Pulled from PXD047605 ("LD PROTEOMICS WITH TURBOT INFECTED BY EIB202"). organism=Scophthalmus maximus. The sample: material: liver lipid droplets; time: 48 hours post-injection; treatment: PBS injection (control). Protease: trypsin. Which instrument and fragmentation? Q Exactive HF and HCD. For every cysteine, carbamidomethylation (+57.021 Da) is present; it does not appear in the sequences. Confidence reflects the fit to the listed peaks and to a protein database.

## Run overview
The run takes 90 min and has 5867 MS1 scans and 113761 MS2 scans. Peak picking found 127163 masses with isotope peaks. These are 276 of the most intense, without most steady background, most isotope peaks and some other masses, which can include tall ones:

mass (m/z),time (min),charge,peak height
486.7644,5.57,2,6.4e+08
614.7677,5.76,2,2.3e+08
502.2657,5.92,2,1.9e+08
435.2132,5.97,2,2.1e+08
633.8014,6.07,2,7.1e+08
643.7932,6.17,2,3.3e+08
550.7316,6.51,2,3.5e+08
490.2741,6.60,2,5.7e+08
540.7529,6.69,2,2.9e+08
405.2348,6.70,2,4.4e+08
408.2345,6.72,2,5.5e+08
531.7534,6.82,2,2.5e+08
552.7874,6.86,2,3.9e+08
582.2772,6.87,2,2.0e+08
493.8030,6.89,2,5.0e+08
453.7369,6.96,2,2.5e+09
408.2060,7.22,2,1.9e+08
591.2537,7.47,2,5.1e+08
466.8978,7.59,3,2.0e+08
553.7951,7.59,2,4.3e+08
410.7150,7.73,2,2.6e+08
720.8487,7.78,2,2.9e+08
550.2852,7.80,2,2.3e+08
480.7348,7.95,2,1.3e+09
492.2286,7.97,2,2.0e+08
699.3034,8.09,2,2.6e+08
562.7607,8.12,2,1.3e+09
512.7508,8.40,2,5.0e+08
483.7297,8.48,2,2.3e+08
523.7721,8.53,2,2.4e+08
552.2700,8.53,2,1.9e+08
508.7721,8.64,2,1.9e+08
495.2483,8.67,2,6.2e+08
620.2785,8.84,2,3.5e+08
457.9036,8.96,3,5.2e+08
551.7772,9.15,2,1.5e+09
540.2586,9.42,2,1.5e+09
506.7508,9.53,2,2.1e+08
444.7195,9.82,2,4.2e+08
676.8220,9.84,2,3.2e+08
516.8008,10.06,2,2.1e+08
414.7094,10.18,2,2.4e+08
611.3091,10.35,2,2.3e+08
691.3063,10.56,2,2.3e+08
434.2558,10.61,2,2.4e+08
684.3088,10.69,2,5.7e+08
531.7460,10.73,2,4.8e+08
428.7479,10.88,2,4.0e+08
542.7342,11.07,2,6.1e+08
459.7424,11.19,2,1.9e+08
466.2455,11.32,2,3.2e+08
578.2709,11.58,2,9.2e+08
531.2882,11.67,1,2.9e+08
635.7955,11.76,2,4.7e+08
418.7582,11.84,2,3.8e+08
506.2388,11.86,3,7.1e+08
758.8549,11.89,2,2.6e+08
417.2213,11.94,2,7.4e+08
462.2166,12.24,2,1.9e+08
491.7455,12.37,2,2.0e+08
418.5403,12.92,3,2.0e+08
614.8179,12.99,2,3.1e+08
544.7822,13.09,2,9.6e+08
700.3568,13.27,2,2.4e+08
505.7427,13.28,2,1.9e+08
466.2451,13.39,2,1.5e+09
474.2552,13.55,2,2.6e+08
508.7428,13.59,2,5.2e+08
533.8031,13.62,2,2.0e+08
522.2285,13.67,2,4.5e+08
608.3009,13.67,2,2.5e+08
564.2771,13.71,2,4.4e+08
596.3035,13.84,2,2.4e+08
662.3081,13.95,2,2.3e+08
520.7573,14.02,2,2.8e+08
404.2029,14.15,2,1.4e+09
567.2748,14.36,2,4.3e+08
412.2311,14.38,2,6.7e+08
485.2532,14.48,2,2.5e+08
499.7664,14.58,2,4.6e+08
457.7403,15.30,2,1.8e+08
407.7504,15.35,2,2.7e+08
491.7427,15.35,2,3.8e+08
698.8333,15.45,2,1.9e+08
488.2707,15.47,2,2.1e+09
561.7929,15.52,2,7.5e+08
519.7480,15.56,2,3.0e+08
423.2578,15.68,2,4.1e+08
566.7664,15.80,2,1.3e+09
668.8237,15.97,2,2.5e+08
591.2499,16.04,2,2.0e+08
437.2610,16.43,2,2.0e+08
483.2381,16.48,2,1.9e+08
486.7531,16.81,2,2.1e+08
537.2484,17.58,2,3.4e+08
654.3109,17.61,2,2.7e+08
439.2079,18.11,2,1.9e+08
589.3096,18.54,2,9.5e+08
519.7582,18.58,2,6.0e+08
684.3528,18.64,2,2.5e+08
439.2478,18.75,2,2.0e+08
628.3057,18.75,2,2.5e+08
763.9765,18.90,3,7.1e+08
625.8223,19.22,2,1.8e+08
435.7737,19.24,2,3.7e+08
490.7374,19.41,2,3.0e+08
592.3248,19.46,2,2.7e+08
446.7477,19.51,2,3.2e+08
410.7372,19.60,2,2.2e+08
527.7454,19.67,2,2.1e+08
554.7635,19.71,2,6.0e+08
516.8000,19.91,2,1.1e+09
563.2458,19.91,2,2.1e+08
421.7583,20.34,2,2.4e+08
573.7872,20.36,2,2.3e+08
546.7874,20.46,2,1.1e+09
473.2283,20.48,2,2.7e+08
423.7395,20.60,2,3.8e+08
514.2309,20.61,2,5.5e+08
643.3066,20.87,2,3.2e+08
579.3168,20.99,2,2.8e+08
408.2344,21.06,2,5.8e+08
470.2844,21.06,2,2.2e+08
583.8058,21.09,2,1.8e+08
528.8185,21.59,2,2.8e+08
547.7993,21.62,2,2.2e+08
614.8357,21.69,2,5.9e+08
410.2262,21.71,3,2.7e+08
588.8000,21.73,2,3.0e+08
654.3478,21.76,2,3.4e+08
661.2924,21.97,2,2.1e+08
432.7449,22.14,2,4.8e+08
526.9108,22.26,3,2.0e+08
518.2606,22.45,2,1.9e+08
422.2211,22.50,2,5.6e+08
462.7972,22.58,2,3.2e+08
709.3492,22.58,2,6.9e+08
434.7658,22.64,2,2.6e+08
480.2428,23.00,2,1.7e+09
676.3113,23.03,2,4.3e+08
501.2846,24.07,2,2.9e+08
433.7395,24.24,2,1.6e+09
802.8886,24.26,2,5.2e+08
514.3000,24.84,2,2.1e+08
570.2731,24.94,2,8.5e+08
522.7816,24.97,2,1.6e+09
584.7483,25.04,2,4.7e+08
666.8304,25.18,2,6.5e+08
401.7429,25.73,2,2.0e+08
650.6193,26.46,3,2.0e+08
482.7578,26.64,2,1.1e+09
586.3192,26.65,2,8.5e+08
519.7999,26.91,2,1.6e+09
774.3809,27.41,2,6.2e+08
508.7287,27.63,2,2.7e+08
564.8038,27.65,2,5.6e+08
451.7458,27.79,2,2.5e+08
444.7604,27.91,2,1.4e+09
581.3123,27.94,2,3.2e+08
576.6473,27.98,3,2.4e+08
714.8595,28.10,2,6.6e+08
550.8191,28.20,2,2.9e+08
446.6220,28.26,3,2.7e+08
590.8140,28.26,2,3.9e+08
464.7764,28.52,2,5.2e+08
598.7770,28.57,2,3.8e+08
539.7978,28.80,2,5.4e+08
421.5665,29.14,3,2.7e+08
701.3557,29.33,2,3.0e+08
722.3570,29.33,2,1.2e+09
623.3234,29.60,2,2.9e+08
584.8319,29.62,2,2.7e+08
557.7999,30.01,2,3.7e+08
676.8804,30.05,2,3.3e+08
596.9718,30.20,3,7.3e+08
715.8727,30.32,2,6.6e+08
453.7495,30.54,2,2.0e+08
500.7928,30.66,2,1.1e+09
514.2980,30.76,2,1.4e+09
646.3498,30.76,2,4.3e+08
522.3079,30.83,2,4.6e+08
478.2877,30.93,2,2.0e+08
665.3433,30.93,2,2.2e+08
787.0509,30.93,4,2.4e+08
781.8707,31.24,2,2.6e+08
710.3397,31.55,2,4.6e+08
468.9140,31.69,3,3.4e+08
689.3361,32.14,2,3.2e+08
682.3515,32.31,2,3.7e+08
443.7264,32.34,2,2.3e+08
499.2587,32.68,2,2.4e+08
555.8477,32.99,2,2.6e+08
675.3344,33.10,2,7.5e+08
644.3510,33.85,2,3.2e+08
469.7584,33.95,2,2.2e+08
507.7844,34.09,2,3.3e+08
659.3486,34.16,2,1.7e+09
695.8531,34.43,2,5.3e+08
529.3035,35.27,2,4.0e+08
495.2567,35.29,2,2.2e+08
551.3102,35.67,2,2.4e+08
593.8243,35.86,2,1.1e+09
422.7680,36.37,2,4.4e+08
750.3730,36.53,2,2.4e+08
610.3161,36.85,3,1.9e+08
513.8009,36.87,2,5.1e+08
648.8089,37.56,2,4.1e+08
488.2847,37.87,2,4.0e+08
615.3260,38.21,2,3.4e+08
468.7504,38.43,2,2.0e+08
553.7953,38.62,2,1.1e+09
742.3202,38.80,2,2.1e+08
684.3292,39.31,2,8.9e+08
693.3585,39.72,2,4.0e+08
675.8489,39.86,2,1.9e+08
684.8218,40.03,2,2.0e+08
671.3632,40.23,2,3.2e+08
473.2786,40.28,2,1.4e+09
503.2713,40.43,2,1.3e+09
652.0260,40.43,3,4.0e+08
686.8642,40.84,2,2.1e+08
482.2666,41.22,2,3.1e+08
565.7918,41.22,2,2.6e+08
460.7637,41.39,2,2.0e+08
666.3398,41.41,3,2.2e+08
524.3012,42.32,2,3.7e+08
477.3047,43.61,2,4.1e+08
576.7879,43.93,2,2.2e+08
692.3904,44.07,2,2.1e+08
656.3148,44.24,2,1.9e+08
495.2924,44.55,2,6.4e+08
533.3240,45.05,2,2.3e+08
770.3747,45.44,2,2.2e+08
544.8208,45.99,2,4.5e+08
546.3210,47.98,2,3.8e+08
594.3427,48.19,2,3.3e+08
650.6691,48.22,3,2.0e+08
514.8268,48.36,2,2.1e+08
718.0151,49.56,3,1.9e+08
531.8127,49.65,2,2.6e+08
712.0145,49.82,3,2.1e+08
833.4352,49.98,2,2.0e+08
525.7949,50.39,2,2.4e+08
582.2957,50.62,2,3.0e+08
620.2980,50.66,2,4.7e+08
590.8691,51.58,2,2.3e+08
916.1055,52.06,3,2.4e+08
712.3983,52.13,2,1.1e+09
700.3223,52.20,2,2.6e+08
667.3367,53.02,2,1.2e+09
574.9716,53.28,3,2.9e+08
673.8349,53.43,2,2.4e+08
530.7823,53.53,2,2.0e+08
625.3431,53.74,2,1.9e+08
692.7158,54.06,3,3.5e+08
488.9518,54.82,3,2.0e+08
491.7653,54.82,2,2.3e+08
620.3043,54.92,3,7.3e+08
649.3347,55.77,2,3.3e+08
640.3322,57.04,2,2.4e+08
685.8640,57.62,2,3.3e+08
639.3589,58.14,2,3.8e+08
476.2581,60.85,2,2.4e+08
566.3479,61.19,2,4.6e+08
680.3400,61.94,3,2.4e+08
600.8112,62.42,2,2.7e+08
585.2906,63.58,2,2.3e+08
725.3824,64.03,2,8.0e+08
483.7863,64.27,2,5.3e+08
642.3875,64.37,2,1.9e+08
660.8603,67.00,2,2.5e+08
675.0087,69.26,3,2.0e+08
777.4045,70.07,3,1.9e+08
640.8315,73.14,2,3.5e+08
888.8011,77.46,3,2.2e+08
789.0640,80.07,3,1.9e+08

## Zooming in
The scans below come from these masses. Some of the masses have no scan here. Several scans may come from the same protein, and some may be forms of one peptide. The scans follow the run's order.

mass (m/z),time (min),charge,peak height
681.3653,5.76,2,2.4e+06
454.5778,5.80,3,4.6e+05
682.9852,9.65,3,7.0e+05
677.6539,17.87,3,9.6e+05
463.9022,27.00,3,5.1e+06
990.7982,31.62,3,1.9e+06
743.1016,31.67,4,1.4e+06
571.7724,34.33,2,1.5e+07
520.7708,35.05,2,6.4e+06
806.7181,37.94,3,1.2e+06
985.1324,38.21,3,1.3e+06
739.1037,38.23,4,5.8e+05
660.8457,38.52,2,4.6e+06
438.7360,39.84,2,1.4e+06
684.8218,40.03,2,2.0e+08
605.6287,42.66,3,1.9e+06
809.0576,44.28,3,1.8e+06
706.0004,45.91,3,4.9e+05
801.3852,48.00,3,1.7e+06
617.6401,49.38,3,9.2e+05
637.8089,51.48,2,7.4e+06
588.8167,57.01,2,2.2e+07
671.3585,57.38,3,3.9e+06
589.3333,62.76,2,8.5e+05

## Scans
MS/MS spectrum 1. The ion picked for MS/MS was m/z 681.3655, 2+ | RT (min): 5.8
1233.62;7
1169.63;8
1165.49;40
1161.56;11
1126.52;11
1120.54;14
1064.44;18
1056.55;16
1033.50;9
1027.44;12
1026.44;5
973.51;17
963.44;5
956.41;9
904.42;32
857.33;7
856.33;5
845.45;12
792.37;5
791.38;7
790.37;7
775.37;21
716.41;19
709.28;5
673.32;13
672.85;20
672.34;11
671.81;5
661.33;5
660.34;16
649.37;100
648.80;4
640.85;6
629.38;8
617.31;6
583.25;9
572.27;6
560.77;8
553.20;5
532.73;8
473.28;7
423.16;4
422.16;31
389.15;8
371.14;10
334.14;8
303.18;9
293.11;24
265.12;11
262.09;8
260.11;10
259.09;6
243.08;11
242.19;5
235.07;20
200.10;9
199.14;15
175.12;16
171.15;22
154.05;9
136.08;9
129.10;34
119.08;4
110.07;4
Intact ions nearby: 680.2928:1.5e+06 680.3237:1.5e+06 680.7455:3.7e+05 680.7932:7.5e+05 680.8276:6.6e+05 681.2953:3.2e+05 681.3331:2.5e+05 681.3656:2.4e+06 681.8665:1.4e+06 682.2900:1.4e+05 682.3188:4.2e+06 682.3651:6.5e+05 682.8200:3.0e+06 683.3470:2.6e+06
Matches: {"KLM(ox)QESGVAVQR": 0.99}
Fragment matches:
649.37 → prec-CH4SO++
672.85 → prec-NH3++
716.41 → y7
973.51 → y9
175.12 → y1
1056.55 → y10-CH4SO
1120.54 → y10
845.45 → y8
303.18 → y2
560.77 → y10++
1169.63 → y11-CH4SO
629.38 → y6
1233.62 → y11
473.28 → y4
790.37 → b7
617.31 → y11++
242.19 → b2
Probably co-isolated: VVTCEDGSNVQR [z=2] - b2 199.14, y6 660.34, y7 775.37, y9 1064.44, y10 1165.49

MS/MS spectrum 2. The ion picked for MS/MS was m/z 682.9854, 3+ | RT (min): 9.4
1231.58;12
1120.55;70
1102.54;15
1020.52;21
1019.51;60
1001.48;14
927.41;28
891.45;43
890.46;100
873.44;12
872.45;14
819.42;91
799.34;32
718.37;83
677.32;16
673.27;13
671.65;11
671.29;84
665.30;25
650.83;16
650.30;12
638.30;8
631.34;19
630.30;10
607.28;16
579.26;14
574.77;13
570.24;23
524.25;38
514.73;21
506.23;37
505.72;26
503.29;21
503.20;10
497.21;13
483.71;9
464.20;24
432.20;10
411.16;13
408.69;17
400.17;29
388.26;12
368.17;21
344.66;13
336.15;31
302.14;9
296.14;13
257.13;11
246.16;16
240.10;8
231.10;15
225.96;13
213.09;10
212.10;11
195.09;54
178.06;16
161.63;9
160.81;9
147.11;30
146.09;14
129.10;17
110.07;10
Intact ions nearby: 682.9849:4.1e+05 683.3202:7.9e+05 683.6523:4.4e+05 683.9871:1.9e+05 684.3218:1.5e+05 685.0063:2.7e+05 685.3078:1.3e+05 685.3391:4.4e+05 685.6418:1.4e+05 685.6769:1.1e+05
Matches: {"GHTDLM(ox)QQTEATSQDQLK": 0.99}
Fragment matches:
890.46 → y8
819.42 → y7
671.29 → b6
718.37 → y6
1120.55 → y10
1019.51 → y9
195.09 → b2
524.25 → b5
799.34 → b7
336.15 → b6++
147.11 → y1
400.17 → b7++
927.41 → b8
505.72 → b9-H2O++
665.30 → b12++
464.20 → b8++
570.24 → b10-H2O++
514.73 → b9++
503.29 → y4
631.34 → y5
129.10 → y1-H2O
231.10 → internal-TE
1102.54 → y10-H2O
872.45 → y8-H2O
296.14 → b3
411.16 → b4
873.44 → y8-NH3
388.26 → y3
1231.58 → y11-NH3
257.13 → internal-QQ
213.09 → internal-TE-H2O
110.07 → Imm-H
302.14 → internal-TEA

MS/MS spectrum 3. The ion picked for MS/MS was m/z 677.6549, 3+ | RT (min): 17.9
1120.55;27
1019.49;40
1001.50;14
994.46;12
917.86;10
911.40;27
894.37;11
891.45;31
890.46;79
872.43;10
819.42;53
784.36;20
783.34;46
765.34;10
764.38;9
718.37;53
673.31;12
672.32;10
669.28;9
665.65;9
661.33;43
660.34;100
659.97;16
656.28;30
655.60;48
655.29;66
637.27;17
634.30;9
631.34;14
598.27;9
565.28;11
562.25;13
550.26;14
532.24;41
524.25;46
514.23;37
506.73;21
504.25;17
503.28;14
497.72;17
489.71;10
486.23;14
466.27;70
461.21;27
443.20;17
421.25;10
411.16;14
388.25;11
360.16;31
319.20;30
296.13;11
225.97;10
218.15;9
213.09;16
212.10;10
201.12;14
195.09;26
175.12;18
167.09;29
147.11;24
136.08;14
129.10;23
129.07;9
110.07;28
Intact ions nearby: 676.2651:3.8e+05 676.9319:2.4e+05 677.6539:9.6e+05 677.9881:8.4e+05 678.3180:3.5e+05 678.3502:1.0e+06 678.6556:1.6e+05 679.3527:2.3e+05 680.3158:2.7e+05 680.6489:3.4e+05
Compared with scan 2, the neutral mass is about 15.99 Da lighter. Recurring here: scan 2's y3, y4, y5, y6, y7, y8, y9 and y10. Shifted by that mass, divided by the ion's charge: that scan's b6 to 655.29, b7 to 783.34, b8 to 911.40, b9++ to 506.73.
Matches: {"GHTDLMQQTEATSQDQLK": 0.99}
Fragment matches:
890.46 → y8
655.29 → b6
718.37 → y6
819.42 → y7
783.34 → b7
524.25 → b5
1019.49 → y9
360.16 → internal-DLM
167.09 → a2
110.07 → Imm-H
911.40 → b8
461.21 → internal-TDLM
1120.55 → y10
195.09 → b2
147.11 → y1
129.10 → y1-H2O
506.73 → b9++
497.72 → b9-H2O++
637.27 → b6-H2O
503.28 → y4
1001.50 → y9-H2O
411.16 → b4
631.34 → y5
562.25 → b10-H2O++
994.46 → b9-H2O
296.13 → b3
894.37 → b8-NH3
388.25 → y3
765.34 → b7-H2O

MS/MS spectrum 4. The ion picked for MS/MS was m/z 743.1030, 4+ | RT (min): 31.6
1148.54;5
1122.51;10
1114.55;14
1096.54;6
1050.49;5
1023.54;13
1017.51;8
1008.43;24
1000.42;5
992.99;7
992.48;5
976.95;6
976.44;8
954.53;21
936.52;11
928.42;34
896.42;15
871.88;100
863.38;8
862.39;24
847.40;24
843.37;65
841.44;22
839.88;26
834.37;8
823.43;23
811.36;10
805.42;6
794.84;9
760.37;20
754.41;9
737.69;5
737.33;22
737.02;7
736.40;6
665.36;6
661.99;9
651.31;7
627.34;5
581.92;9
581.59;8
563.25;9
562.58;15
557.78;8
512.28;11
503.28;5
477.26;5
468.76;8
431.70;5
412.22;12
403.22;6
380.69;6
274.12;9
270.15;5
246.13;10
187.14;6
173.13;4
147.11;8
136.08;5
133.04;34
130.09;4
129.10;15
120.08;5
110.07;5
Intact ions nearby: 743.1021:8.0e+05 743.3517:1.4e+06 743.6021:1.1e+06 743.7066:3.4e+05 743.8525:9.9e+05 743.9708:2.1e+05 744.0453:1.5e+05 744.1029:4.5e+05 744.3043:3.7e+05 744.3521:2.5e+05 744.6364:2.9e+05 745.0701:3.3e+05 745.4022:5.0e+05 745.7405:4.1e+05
Matches: {"ETGKPVAASLCIGPDGDM(ox)HGISPGECAVK": 0.90}
Fragment matches:
871.88 → y17++
843.37 → y16++
133.04 → Imm-C(cam)
928.42 → y18++
839.88 → y17-CH4SO++
1008.43 → y19++
847.40 → y8
823.43 → b9-H2O
841.44 → b9
737.33 → y14++
954.53 → b10
760.37 → y7
129.10 → y1-H2O
562.58 → y16+++
1114.55 → b11
412.22 → b9-H2O++
936.52 → b10-H2O
246.13 → internal-LC-CO
754.41 → b8
581.92 → y17+++ isotope
794.84 → y15++
274.12 → internal-LC
1017.51 → y10
468.76 → b10-H2O++
147.11 → y1
863.38 → y17-NH3++
557.78 → b11++
581.59 → y17+++
976.44 → y19-CH4SO++
834.37 → y16-H2O++
651.31 → y12++
665.36 → b7-H2O
380.69 → y7++
976.95 → b19++
1096.54 → b11-H2O
736.40 → b8-H2O
110.07 → Imm-H
130.09 → y1-NH3

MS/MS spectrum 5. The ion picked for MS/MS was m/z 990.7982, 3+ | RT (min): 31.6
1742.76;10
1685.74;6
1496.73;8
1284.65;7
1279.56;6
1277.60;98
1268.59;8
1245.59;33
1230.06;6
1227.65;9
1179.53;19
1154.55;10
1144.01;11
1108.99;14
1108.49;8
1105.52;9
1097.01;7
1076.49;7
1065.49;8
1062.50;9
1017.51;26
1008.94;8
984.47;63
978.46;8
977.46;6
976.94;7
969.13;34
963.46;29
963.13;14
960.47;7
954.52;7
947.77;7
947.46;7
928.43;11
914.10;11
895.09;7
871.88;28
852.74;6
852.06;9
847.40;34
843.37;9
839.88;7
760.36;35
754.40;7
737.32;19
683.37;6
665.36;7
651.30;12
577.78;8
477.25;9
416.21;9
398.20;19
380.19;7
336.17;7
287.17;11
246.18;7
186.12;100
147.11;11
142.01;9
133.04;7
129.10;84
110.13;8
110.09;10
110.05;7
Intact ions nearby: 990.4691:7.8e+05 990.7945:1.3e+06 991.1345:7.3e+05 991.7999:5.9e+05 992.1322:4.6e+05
Matches: {"ETGKPVAASLCIGPDGDM(ox)HGISPGECAVK isolated at M+1": 0.99}
Fragment matches:
186.12 → internal-GK
1277.60 → y25++
129.10 → y1-H2O
984.47 → prec-H2O+++
760.36 → y7
969.13 → prec-CH4SO+++
847.40 → y8
1245.59 → y25-CH4SO++
871.88 → y17++
1017.51 → y10
398.20 → b4-H2O
737.32 → y14++
1179.53 → y23++
1108.99 → y21++ isotope
651.30 → y12++
928.43 → y18++
147.11 → y1
287.17 → internal-TGK
1144.01 → y22++
1742.76 → y17
1154.55 → y11
477.25 → y4
416.21 → b4
1227.65 → b12
843.37 → y16++
1105.52 → b22++
1108.49 → y21++
1496.73 → b15
577.78 → y11++
1268.59 → y25-H2O++
960.47 → y9
1097.01 → b22-NH3++
954.52 → b10
246.18 → y2
839.88 → y17-CH4SO++
1076.49 → y21-CH4SO++
754.40 → b8
133.04 → Imm-C(cam)
665.36 → b7-H2O
1284.65 → b13
976.94 → b19++
1685.74 → y16
683.37 → b7

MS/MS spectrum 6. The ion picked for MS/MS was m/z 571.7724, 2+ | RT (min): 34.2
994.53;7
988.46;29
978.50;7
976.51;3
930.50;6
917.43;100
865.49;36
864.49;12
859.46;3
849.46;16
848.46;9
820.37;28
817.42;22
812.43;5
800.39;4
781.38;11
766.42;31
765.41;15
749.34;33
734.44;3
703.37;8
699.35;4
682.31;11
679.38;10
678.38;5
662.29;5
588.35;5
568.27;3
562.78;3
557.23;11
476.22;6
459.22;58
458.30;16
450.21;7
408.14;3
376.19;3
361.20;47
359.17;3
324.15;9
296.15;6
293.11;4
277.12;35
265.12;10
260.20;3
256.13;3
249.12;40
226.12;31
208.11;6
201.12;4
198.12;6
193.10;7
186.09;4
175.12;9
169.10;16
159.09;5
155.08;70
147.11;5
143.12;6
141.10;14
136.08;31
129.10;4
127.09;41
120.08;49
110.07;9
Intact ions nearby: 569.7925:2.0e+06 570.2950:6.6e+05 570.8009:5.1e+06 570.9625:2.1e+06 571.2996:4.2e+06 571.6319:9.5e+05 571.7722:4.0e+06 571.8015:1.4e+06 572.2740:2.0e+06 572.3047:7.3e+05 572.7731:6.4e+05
Matches: unknown
Seems to contain ions of: HWPFNVINDSTRPK [z=3] - y1 147.11, b2 324.15, b4 568.27, y5 588.35, b5 682.31, y6 703.37, b6 781.38, y7 817.42, y8 930.50

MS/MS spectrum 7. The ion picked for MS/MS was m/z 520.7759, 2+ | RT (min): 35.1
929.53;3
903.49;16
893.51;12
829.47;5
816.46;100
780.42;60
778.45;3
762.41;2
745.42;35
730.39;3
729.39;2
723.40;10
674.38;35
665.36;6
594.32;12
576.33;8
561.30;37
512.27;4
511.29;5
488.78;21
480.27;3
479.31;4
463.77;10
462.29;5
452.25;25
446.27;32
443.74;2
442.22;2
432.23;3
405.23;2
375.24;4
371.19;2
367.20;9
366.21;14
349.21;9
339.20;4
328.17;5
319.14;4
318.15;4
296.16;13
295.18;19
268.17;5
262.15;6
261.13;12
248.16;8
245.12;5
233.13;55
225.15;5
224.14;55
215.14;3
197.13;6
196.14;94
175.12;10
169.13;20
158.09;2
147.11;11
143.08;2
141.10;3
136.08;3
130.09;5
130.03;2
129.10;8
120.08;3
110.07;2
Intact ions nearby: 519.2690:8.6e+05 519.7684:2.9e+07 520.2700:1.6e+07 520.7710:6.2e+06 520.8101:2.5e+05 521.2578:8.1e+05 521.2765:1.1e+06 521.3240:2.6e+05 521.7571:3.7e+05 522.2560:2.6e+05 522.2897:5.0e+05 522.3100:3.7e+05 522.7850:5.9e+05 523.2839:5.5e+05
Matches: {"M(ox)LGFNLTTK": 0.99}
Fragment matches:
780.42 → y7
233.13 → a2
488.78 → prec-CH4SO++
893.51 → y8
261.13 → b2
147.11 → y1
723.40 → y6
349.21 → y3
248.16 → y2
129.10 → y1-H2O
576.33 → y5
197.13 → b2-CH4SO
462.29 → y4
130.09 → y1-NH3
318.15 → b3
512.27 → prec-NH3++
319.14 → internal-GFN
120.08 → Imm-F
762.41 → y7-H2O
729.39 → b7-CH4SO

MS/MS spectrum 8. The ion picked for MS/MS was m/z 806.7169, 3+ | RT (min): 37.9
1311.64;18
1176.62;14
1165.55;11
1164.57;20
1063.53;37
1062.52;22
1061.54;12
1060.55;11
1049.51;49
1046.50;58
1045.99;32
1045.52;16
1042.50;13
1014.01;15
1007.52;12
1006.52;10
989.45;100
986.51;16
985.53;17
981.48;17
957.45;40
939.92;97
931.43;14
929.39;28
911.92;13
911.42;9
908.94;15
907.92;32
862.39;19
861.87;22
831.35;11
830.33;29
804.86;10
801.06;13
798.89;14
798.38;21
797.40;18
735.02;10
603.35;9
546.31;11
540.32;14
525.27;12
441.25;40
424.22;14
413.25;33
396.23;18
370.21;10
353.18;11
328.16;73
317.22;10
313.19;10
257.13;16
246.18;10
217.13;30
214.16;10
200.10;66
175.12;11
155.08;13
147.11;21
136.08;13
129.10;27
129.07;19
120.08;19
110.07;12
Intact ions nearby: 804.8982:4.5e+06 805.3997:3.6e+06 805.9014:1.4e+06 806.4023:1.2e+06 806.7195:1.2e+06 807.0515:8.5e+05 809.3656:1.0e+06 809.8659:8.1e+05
Matches: {"AGAQIVGVNCHFDPM(ox)TCVQAVK": 0.99}
Fragment matches:
989.45 → y17++
939.92 → y16++
328.16 → b4
200.10 → b3
1046.50 → y18++ isotope
1049.51 → y9
441.25 → b5
957.45 → y17-CH4SO++
413.25 → a5
907.92 → y16-CH4SO++
1045.99 → y18++
929.39 → b17-NH3++
129.10 → y1-H2O
861.87 → y14++
147.11 → y1
120.08 → Imm-F
129.07 → b2
257.13 → internal-GAQ
540.32 → b6
424.22 → b5-NH3
911.92 → y15++ isotope
110.07 → Imm-H
525.27 → y9++
1165.55 → y21-NH3++
804.86 → y13++
246.18 → y2
313.19 → internal-AQI
317.22 → y3
370.21 → internal-GAQI
911.42 → y15++

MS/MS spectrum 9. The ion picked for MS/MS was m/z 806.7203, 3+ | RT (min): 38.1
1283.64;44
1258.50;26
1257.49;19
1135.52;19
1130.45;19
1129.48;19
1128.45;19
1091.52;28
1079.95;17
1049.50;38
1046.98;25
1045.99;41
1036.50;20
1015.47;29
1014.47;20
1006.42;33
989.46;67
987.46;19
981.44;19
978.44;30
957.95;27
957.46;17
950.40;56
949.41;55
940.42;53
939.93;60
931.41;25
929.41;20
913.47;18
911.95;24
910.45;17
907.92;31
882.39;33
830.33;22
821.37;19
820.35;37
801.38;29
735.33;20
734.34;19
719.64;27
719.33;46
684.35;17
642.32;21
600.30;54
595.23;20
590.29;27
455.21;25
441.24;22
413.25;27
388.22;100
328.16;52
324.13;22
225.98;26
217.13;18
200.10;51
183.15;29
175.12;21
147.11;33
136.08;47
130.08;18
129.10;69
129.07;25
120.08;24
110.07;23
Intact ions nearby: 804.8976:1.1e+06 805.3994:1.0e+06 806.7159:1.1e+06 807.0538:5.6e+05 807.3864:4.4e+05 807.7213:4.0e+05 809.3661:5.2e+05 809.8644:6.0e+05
The same precursor as scan 8 and at about the same time. Recurring here: scan 8's b2, b3, b4, b5, y1, y9, y17++ and y18++.
Matches: {"AGAQIVGVNCHFDPM(ox)TCVQAVK": 0.90}
Fragment matches:
129.10 → y1-H2O
989.46 → y17++
328.16 → b4
200.10 → b3
1045.99 → y18++
1049.50 → y9
147.11 → y1
413.25 → a5
931.41 → y16-NH3++
129.07 → b2
120.08 → Imm-F
110.07 → Imm-H
441.24 → b5
130.08 → y1-NH3

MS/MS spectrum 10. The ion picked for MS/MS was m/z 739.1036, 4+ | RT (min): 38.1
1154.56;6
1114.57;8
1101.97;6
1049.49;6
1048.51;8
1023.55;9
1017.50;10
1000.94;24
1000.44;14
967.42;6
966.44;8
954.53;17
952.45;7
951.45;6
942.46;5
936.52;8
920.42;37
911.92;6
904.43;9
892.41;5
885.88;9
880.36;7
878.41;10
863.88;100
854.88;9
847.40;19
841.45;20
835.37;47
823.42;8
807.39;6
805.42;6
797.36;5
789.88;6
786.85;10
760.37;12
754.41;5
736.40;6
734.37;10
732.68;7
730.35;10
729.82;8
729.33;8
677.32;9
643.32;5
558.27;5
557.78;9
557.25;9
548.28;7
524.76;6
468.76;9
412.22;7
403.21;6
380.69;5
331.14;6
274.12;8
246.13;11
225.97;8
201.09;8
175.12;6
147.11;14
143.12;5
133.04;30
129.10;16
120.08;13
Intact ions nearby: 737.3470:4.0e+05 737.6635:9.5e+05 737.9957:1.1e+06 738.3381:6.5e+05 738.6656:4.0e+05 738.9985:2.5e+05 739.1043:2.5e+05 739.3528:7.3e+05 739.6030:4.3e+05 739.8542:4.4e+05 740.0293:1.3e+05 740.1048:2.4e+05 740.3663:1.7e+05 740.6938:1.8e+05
Against scan 4, the neutral mass is about 16.00 Da lighter. Recurring here: that scan's b10, b11, b11++, y1, y7, y7++, y8 and y10. Shifted by that mass, divided by the ion's charge: scan 4's y12++ to 643.32, y14++ to 729.33, y15++ to 786.85, y16++ to 835.37, y16+++ to 557.25.
Matches: {"ETGKPVAASLCIGPDGDMHGISPGECAVK": 0.99}
Fragment matches:
863.88 → y17++
835.37 → y16++
920.42 → y18++
133.04 → Imm-C(cam)
1000.94 → y19++ isotope
841.45 → b9
847.40 → y8
954.53 → b10
129.10 → y1-H2O
147.11 → y1
1000.44 → y19++
760.37 → y7
246.13 → internal-LC-CO
1017.50 → y10
786.85 → y15++
468.76 → b10-H2O++
557.78 → b11++
557.25 → y16+++
854.88 → y17-H2O++
823.42 → b9-H2O
729.33 → y14++
936.52 → b10-H2O
274.12 → internal-LC
1114.57 → b11
412.22 → b9-H2O++
911.92 → y18-NH3++
1154.56 → y11
331.14 → internal-CIG
736.40 → b8-H2O
754.41 → b8
380.69 → y7++
942.46 → y9-H2O
643.32 → y12++

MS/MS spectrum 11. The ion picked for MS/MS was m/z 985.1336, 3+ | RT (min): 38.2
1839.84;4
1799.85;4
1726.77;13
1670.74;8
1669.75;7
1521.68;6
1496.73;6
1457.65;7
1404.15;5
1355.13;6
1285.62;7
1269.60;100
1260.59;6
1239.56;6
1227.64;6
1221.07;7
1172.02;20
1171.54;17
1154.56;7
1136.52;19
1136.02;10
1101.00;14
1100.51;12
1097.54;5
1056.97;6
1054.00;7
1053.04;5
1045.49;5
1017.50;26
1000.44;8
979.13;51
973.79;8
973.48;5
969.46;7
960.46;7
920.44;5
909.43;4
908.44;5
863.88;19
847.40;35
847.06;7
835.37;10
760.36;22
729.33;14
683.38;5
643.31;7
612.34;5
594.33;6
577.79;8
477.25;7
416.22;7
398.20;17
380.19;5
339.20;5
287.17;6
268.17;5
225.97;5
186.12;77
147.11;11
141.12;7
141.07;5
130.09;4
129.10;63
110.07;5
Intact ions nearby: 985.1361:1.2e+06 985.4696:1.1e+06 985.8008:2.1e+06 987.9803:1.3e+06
Same neutral mass as scan 10, in a different charge state and at about the same time. Shared peaks include that scan's y10, y11, y12++, y14++, y16++, y17++, y18++ and y19++.
Matches: {"ETGKPVAASLCIGPDGDMHGISPGECAVK": 0.99}
Fragment matches:
1269.60 → y25++
186.12 → internal-GK
129.10 → y1-H2O
979.13 → prec-H2O+++
847.40 → y8
1017.50 → y10
760.36 → y7
1136.52 → y22++ isotope
863.88 → y17++
1171.54 → y23++
398.20 → b4-H2O
729.33 → y14++
1726.77 → y17
1100.51 → y21++
147.11 → y1
1136.02 → y22++
835.37 → y16++
577.79 → y11++
1670.74 → y16 isotope
1000.44 → y19++
1285.62 → y12
416.22 → b4
1221.07 → y24++
477.25 → y4
960.46 → y9
1457.65 → y14
643.31 → y12++
1054.00 → b21++
1669.75 → y16
1154.56 → y11
1260.59 → y25-H2O++
287.17 → internal-TGK
1056.97 → y20++
594.33 → b6-H2O
1496.73 → b15
1227.64 → b12
683.38 → b7
1097.54 → b22++
612.34 → b6
1404.15 → b28++
110.07 → Imm-H
339.20 → internal-PVAA
908.44 → y27+++
1045.49 → b21-NH3++
920.44 → y18++
268.17 → internal-PVA
1799.85 → b18
130.09 → y1-NH3
1839.84 → y18

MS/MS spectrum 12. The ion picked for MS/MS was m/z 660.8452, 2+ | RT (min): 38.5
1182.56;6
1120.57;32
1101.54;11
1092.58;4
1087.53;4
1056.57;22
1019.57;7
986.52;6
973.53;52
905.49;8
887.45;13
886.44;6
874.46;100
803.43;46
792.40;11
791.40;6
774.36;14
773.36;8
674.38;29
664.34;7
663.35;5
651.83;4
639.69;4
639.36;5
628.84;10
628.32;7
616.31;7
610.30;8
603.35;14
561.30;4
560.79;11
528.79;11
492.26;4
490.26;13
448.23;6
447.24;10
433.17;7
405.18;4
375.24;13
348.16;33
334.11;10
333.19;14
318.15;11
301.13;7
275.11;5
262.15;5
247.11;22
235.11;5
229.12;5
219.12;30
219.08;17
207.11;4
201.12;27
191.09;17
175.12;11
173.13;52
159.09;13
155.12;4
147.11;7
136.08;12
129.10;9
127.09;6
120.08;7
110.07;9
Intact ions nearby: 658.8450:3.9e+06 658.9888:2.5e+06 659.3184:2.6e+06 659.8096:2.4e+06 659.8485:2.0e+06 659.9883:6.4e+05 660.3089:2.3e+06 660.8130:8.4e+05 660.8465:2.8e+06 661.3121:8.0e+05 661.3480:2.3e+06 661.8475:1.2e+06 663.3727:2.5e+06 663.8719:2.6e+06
Matches: {"TVM(ox)VAEALDISR": 0.99}
Fragment matches:
874.46 → y8
173.13 → a2
973.53 → y9
803.43 → y7
348.16 → b3
1120.57 → y10
219.12 → internal-VM(ox)-CO
674.38 → y6
201.12 → b2
247.11 → internal-VM(ox)
1056.57 → y10-CH4SO
603.35 → y5
375.24 → y3
490.26 → y4
175.12 → y1
318.15 → internal-M(ox)VA
560.79 → y10++
528.79 → y10-CH4SO++
262.15 → y2
229.12 → internal-LD
651.83 → prec-H2O++
Probably co-isolated: M(ox)ADVIYYNWK [z=2] - y1 147.11, b2 219.08, y2 333.19, b3 334.11, b4 433.17, y3 447.24, y5 773.36, y6 886.44

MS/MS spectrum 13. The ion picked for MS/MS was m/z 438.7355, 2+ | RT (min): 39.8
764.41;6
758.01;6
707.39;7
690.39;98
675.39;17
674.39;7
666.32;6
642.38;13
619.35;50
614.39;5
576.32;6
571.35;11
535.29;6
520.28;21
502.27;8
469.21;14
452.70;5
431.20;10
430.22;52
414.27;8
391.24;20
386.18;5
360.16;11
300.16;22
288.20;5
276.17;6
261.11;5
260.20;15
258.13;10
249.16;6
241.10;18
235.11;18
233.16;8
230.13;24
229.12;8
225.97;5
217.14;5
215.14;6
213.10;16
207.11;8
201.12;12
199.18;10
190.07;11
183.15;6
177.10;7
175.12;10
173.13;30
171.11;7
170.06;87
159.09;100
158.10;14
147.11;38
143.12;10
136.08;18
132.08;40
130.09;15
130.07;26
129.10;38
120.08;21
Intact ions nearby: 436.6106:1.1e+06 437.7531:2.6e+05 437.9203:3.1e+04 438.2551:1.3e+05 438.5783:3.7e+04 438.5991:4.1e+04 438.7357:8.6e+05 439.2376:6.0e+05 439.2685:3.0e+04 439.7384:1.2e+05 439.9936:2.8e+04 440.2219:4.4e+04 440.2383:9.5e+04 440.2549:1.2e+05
Matches: {"WAVEMLK": 0.99}
Fragment matches:
159.09 → Imm-W
690.39 → y6
430.22 → prec-NH3++
619.35 → y5
129.10 → y1-H2O
147.11 → y1
230.13 → a2
300.16 → internal-AVE
520.28 → y4
391.24 → y3
130.09 → y1-NH3
260.20 → y2
201.12 → internal-VE-CO
360.16 → internal-VEM
431.20 → internal-AVEM
143.12 → internal-AV-CO
258.13 → b2
229.12 → internal-VE
502.27 → y4-H2O
171.11 → internal-AV

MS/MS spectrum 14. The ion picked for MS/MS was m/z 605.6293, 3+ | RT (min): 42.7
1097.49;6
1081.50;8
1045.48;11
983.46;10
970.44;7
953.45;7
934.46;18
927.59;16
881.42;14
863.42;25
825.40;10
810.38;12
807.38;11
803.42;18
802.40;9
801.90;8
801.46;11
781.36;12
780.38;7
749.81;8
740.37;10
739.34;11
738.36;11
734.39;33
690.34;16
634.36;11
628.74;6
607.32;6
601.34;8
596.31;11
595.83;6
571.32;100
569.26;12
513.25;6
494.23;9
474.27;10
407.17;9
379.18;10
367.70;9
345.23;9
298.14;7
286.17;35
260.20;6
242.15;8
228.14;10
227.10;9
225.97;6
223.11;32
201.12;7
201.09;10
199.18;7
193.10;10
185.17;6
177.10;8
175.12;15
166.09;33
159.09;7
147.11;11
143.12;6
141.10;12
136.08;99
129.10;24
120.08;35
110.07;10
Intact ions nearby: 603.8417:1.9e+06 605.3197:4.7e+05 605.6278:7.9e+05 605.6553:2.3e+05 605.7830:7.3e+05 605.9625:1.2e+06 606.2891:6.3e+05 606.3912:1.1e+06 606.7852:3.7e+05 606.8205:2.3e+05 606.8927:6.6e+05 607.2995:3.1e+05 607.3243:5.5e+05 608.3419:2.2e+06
Matches: {"AGPWTPEAAAEYPEAVR": 0.99}
Fragment matches:
571.32 → y5
136.08 → Imm-Y
286.17 → y5++
734.39 → y6
863.42 → y7
934.46 → y8
175.12 → y1
881.42 → b9
569.26 → internal-PEAAAE
810.38 → b8
739.34 → b7
201.09 → internal-EA
474.27 → y4
345.23 → y3
227.10 → internal-PE
367.70 → y6++
1081.50 → b11
159.09 → Imm-W
298.14 → internal-PEA
513.25 → b5

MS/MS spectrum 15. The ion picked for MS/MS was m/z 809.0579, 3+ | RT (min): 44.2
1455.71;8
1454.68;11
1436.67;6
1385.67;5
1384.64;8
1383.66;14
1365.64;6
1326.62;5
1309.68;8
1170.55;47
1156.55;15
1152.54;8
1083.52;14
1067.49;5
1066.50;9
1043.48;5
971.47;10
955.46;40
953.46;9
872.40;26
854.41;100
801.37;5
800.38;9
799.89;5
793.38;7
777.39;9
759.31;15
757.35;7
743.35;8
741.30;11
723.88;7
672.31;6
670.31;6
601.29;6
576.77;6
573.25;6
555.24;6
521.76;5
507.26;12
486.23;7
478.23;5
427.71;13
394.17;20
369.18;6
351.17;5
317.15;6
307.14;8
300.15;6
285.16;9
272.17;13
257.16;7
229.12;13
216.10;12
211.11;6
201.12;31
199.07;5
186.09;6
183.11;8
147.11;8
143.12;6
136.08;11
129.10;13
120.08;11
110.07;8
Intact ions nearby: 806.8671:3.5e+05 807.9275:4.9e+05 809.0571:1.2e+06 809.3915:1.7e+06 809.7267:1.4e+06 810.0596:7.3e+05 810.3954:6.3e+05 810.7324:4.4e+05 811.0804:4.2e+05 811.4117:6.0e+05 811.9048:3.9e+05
Matches: {"EVASEGDALVAGGVSQTPSYLSCK": 0.99}
Fragment matches:
854.41 → y7
1170.55 → y10
955.46 → y8
201.12 → a2
872.40 → b9
394.17 → y3
1156.55 → b13
759.31 → b8
1383.66 → y13
1083.52 → y9
229.12 → b2
129.10 → y1-H2O
427.71 → y7++
507.26 → y4
216.10 → internal-SQ
1454.68 → y14
741.30 → b8-H2O
136.08 → Imm-Y
971.47 → b10
1066.50 → y9-NH3
777.39 → y15++
953.46 → b10-H2O
285.16 → internal-VAGG
307.14 → y2
1152.54 → y10-H2O
147.11 → y1
757.35 → y6
186.09 → internal-AGG
1365.64 → y13-H2O
300.15 → b3
317.15 → internal-SQT
573.25 → b6
369.18 → b4-H2O
211.11 → b2-H2O
555.24 → b6-H2O
576.77 → y10-H2O++
1436.67 → y14-H2O
1326.62 → y12
478.23 → y8++

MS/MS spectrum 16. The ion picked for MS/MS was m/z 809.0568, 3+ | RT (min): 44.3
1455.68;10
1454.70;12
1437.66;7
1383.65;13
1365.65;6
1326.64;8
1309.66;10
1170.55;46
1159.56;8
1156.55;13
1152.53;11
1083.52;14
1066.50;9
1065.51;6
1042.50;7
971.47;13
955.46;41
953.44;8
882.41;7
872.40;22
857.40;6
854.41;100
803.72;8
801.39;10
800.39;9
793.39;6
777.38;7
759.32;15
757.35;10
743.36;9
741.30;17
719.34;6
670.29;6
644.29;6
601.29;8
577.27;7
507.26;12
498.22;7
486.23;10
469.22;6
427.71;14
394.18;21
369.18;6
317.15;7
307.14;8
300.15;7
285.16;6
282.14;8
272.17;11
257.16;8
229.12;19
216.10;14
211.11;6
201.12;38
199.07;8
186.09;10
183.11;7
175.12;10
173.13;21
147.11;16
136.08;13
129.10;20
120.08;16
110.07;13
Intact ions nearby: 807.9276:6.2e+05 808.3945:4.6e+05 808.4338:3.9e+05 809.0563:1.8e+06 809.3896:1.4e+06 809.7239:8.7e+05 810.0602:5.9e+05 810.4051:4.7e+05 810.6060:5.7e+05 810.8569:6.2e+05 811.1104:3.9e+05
The same precursor as scan 15 and at about the same time. Shared peaks include scan 15's y7++, y8, y9, y10, y12, y13, y14 and y15++.
Matches: {"EVASEGDALVAGGVSQTPSYLSCK": 0.99}
Fragment matches:
854.41 → y7
1170.55 → y10
955.46 → y8
201.12 → a2
872.40 → b9
394.18 → y3
129.10 → y1-H2O
229.12 → b2
741.30 → b8-H2O
147.11 → y1
759.32 → b8
1083.52 → y9
216.10 → internal-SQ
427.71 → y7++
1383.65 → y13
1156.55 → b13
971.47 → b10
136.08 → Imm-Y
507.26 → y4
1454.70 → y14
1152.53 → y10-H2O
757.35 → y6
186.09 → internal-AGG
1066.50 → y9-NH3
307.14 → y2
953.44 → b10-H2O
282.14 → b3-H2O
1326.64 → y12
317.15 → internal-SQT
777.38 → y15++
498.22 → b5-H2O
577.27 → y10-NH3++
300.15 → b3
1042.50 → b11
1437.66 → y14-NH3
369.18 → b4-H2O
469.22 → y8-H2O++
1065.51 → y9-H2O
285.16 → internal-VAGG
1365.65 → y13-H2O
719.34 → y14-NH3++
211.11 → b2-H2O

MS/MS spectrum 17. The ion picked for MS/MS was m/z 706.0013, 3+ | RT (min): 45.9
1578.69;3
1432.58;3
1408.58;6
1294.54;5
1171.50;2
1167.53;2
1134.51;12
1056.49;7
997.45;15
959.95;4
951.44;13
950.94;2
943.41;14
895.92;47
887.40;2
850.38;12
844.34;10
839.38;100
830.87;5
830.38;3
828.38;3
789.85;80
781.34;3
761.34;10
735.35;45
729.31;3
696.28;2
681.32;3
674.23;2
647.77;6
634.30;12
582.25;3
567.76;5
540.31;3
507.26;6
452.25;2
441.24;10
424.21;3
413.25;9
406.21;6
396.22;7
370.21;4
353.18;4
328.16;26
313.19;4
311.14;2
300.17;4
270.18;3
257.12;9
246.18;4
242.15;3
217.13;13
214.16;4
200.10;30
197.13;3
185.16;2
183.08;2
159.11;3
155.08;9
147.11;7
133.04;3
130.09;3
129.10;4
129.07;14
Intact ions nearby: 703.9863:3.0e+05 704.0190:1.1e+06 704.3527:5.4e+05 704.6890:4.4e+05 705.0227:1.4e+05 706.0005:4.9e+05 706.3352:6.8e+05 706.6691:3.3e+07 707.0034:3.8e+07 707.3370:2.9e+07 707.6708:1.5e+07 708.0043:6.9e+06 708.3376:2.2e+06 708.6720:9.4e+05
Matches: {"AGAQIVGINCHFDPETCVK": 0.99}
Fragment matches:
200.10 → b3
328.16 → b4
129.07 → b2
441.24 → b5
413.25 → a5
147.11 → y1
406.21 → y3
507.26 → y4
246.18 → y2
129.10 → y1-H2O
300.17 → a4
130.09 → y1-NH3
830.38 → y7-H2O
133.04 → Imm-C(cam)
540.31 → b6
311.14 → b4-NH3

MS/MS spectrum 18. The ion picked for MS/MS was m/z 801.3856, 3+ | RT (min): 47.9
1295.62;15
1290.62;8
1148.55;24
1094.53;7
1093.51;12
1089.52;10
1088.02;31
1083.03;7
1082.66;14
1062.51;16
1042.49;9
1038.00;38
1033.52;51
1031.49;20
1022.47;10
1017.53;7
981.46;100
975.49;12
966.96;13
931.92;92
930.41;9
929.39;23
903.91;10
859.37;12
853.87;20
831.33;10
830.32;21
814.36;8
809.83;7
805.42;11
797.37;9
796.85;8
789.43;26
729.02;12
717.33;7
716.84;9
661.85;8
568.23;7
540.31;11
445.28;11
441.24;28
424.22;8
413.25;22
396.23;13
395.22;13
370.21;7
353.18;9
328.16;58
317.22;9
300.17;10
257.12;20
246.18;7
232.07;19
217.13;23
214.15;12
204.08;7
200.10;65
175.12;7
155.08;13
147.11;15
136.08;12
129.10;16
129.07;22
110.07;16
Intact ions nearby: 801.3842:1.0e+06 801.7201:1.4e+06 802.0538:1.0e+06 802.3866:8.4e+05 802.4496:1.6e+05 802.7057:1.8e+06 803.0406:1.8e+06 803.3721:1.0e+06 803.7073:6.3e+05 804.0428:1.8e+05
Against scan 8, the neutral mass is about 15.99 Da lighter. Recurring here: scan 8's b2, b3, b4, b5, b6, y1, y2 and y3. Shifted by that mass, divided by the ion's charge: scan 8's y9 to 1033.52, y13++ to 796.85, y14++ to 853.87, y16++ to 931.92, y17++ to 981.46.
Matches: {"AGAQIVGVNCHFDPMTCVQAVK": 0.99}
Fragment matches:
981.46 → y17++
931.92 → y16++
200.10 → b3
328.16 → b4
1033.52 → y9
1038.00 → y18++
441.24 → b5
1148.55 → y10
129.07 → b2
413.25 → a5
257.12 → internal-GAQ
853.87 → y14++
129.10 → y1-H2O
110.07 → Imm-H
1295.62 → y11
147.11 → y1
1093.51 → y19-NH3++
805.42 → y7
540.31 → b6
445.28 → y4
1089.52 → b11-H2O
300.17 → a4
317.22 → y3
716.84 → y12++
796.85 → y13++
424.22 → b5-NH3
370.21 → internal-GAQI
246.18 → y2

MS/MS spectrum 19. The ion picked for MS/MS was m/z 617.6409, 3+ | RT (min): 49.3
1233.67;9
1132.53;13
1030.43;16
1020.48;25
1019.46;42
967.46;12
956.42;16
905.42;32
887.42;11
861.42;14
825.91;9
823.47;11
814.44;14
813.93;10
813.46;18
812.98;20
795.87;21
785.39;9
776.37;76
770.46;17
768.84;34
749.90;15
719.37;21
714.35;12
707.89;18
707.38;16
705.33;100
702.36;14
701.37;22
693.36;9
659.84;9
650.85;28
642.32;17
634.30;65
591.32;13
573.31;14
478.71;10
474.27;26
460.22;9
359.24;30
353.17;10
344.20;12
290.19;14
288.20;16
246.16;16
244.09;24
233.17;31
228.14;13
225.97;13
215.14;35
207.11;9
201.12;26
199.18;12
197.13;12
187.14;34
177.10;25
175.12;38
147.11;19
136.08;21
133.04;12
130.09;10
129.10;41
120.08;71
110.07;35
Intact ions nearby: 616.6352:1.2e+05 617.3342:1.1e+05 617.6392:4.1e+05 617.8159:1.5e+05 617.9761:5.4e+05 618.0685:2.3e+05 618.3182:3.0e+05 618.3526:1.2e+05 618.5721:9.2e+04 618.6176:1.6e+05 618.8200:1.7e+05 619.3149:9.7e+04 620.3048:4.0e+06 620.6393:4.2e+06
Matches: {"LTFTGAQINEAACDLAR": 0.99}
Fragment matches:
705.33 → y6
776.37 → y7
120.08 → Imm-F
634.30 → y5
1019.46 → y9
175.12 → y1
215.14 → b2
187.14 → a2
905.42 → y8
359.24 → y3
474.27 → y4
244.09 → internal-NE
701.37 → b7-H2O
719.37 → b7
246.16 → y2
573.31 → b6-H2O
814.44 → b8-H2O
228.14 → internal-IN
1132.53 → y10
591.32 → b6
197.13 → b2-H2O
133.04 → Imm-C(cam)
344.20 → b3-H2O
887.42 → y8-H2O
353.17 → y6++

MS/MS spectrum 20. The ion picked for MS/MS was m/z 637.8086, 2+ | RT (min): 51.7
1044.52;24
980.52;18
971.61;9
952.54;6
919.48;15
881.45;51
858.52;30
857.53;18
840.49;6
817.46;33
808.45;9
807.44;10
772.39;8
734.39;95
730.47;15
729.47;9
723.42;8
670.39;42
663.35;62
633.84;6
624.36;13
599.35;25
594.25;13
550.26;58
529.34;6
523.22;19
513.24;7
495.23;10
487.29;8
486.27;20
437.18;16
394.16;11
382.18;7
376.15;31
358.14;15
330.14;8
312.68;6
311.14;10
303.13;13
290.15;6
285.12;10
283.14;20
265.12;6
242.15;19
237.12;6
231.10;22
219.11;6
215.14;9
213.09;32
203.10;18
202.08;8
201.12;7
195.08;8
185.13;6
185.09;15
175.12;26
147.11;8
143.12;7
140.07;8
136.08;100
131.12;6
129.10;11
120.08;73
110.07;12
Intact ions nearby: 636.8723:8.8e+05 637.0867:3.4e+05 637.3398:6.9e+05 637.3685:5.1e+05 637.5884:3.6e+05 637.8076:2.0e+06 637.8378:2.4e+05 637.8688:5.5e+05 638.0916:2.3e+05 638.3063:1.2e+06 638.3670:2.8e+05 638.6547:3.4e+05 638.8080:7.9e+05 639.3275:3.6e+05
Matches: {"ETYFAILM(ox)DR": 0.99}
Fragment matches:
136.08 → Imm-Y
734.39 → y6
120.08 → Imm-F
663.35 → y5
550.26 → y4
881.45 → y7
670.39 → y6-CH4SO
817.46 → y7-CH4SO
213.09 → b2-H2O
376.15 → b3-H2O
175.12 → y1
599.35 → y5-CH4SO
1044.52 → y8
231.10 → b2
283.14 → internal-YF-CO
486.27 → y4-CH4SO
523.22 → b4-H2O
980.52 → y8-CH4SO
203.10 → a2
437.18 → y3
594.25 → b5-H2O
394.16 → b3
311.14 → internal-YF
382.18 → internal-YFA
237.12 → internal-TY-CO
219.11 → internal-FA
185.13 → internal-AI
290.15 → y2
265.12 → internal-TY

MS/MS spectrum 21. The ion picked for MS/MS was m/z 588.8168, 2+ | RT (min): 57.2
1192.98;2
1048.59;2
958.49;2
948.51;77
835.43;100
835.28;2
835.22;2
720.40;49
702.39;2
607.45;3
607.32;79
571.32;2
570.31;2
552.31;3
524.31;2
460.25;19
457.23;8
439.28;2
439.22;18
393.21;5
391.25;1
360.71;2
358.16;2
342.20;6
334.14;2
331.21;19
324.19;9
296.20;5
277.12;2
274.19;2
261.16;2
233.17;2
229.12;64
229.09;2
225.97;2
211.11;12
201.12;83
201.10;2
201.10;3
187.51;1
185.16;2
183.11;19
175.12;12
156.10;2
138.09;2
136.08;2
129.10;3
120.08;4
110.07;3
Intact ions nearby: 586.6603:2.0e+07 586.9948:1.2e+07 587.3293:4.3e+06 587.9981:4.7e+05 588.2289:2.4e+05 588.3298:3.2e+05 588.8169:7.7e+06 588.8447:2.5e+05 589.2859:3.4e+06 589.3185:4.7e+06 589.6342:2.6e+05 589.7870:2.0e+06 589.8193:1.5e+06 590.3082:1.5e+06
Matches: {"EVIDIFEGVR": 0.99}
Fragment matches:
835.43 → y7
201.12 → a2
607.32 → y5
948.51 → y8
229.12 → b2
720.40 → y6
460.25 → y4
331.21 → y3
439.22 → b4-H2O
175.12 → y1
211.11 → b2-H2O
324.19 → b3-H2O
457.23 → b4
342.20 → b3
120.08 → Imm-F
552.31 → b5-H2O
360.71 → y6++
277.12 → internal-FE
233.17 → internal-IF-CO
261.16 → internal-IF
274.19 → y2
570.31 → b5
702.39 → y6-H2O

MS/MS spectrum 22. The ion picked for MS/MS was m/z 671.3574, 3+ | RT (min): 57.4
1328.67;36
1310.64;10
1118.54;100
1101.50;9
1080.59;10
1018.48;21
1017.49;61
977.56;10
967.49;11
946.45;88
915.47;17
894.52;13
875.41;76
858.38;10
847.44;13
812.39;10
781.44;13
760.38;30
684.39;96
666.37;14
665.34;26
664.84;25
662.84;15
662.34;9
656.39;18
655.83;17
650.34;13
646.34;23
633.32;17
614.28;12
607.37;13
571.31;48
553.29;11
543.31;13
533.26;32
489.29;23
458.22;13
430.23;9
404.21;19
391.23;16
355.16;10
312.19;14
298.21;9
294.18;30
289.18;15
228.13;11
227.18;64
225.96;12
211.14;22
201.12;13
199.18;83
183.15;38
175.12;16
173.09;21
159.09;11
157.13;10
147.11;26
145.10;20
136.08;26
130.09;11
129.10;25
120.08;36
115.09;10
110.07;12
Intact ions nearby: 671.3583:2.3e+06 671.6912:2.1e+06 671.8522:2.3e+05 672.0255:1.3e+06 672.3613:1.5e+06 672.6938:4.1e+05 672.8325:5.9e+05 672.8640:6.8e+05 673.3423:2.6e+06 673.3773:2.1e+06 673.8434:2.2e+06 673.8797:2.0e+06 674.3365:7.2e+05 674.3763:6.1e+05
Matches: {"ILAESGLPITAADNLEDAAK": 0.99}
Fragment matches:
1118.54 → y11
684.39 → b7
946.45 → y9
199.18 → a2
875.41 → y8
227.18 → b2
1017.49 → y10
571.31 → b6
183.15 → internal-LP-CO
1328.67 → y13
533.26 → y5
760.38 → y7
294.18 → internal-PIT-H2O
665.34 → y13++ isotope
147.11 → y1
129.10 → y1-H2O
664.84 → y13++
646.34 → y6
211.14 → internal-LP
173.09 → internal-TA
145.10 → y3++
404.21 → y4
655.83 → y13-H2O++
289.18 → y3
312.19 → internal-PIT
201.12 → y2-NH3
543.31 → a6
781.44 → b8
894.52 → b9
228.13 → internal-NL
553.29 → b6-H2O
130.09 → y1-NH3
977.56 → b10-H2O
1310.64 → y13-H2O
858.38 → y8-NH3
1101.50 → y11-NH3
298.21 → b3

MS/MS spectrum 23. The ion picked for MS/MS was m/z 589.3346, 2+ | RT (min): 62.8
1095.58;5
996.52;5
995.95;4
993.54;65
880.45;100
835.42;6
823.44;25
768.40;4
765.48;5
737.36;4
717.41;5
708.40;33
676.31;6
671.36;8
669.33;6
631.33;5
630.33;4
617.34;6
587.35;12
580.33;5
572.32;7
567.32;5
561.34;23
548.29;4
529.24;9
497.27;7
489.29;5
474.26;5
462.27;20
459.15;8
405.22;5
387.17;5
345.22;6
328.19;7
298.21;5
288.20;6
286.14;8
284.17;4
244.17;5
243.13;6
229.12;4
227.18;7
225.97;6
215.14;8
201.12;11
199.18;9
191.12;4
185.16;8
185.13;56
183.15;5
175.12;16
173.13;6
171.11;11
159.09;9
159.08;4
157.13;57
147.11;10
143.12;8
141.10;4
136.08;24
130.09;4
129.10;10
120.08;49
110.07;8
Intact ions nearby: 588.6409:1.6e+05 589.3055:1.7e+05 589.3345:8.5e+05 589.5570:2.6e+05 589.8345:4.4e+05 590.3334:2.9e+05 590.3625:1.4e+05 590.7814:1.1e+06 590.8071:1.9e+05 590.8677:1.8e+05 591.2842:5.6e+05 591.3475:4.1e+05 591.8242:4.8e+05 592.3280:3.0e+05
Matches: unassigned
Seems to contain ions of: HIDYFNNQIIVDLVEQQHK [z=4] - y1 147.11, y2 284.17, b4 529.24, y5 669.33, b5 676.31, y6 768.40, y8 996.52, y9 1095.58

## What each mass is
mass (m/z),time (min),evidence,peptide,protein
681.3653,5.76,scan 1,KLM(ox)QESGVAVQR,SUCLG2
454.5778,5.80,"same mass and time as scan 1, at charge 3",KLM(ox)QESGVAVQR,SUCLG2
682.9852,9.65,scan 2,GHTDLM(ox)QQTEATSQDQLK,a variant or close relative of Hcy-binding domain-containing protein (A0A6A4SN23)
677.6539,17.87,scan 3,GHTDLMQQTEATSQDQLK,a variant or close relative of Hcy-binding domain-containing protein (A0A6A4SN23)
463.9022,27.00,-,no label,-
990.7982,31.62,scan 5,ETGKPVAASLCIGPDGDM(ox)HGISPGECAVK isolated at M+1,a variant or close relative of Hcy-binding domain-containing protein (A0A6A4SN23)
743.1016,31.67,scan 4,ETGKPVAASLCIGPDGDM(ox)HGISPGECAVK,a variant or close relative of Hcy-binding domain-containing protein (A0A6A4SN23)
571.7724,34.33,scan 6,no label,-
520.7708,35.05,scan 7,M(ox)LGFNLTTK,SUCLG2
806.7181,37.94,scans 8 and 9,AGAQIVGVNCHFDPM(ox)TCVQAVK,a variant or close relative of Hcy-binding domain-containing protein (A0A6A4SN23)
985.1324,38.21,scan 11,ETGKPVAASLCIGPDGDMHGISPGECAVK,a variant or close relative of Hcy-binding domain-containing protein (A0A6A4SN23)
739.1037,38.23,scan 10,ETGKPVAASLCIGPDGDMHGISPGECAVK,a variant or close relative of Hcy-binding domain-containing protein (A0A6A4SN23)
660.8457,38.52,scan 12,TVM(ox)VAEALDISR,SUCLG2
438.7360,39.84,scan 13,WAVEMLK,a variant or close relative of Hcy-binding domain-containing protein (A0A6A4SN23)
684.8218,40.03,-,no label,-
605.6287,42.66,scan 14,AGPWTPEAAAEYPEAVR,a variant or close relative of Hcy-binding domain-containing protein (A0A6A4SN23)
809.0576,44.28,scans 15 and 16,EVASEGDALVAGGVSQTPSYLSCK,a variant or close relative of Hcy-binding domain-containing protein (A0A6A4SN23)
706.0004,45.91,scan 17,AGAQIVGINCHFDPETCVK,a variant or close relative of Hcy-binding domain-containing protein (A0A6A4SN23)
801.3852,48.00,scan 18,AGAQIVGVNCHFDPMTCVQAVK,a variant or close relative of Hcy-binding domain-containing protein (A0A6A4SN23)
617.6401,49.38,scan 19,LTFTGAQINEAACDLAR,a variant or close relative of Hcy-binding domain-containing protein (A0A6A4SN23)
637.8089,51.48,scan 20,ETYFAILM(ox)DR,SUCLG2
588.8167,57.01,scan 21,EVIDIFEGVR,SUCLG2
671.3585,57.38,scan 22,ILAESGLPITAADNLEDAAK,SUCLG2
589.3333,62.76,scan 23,no label,-

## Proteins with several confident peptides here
- Scans 1, 7, 12, 20, 21 and 22: 6 peptides of Succinate--CoA ligase [GDP-forming] subunit beta, mitochondrial (SUCLG2, A0A8D3AG80). These scans cover residues 77-88, 150-158, 169-190, 221-230 and 434-453 of its 461 residues.
- Scans 2, 3, 4, 5, 8, 9, 10, 11, 13, 14, 15, 16, 17, 18 and 19: 8 peptides of Hcy-binding domain-containing protein (F2P81_014125, A0A6A4SN23) or of its close relatives.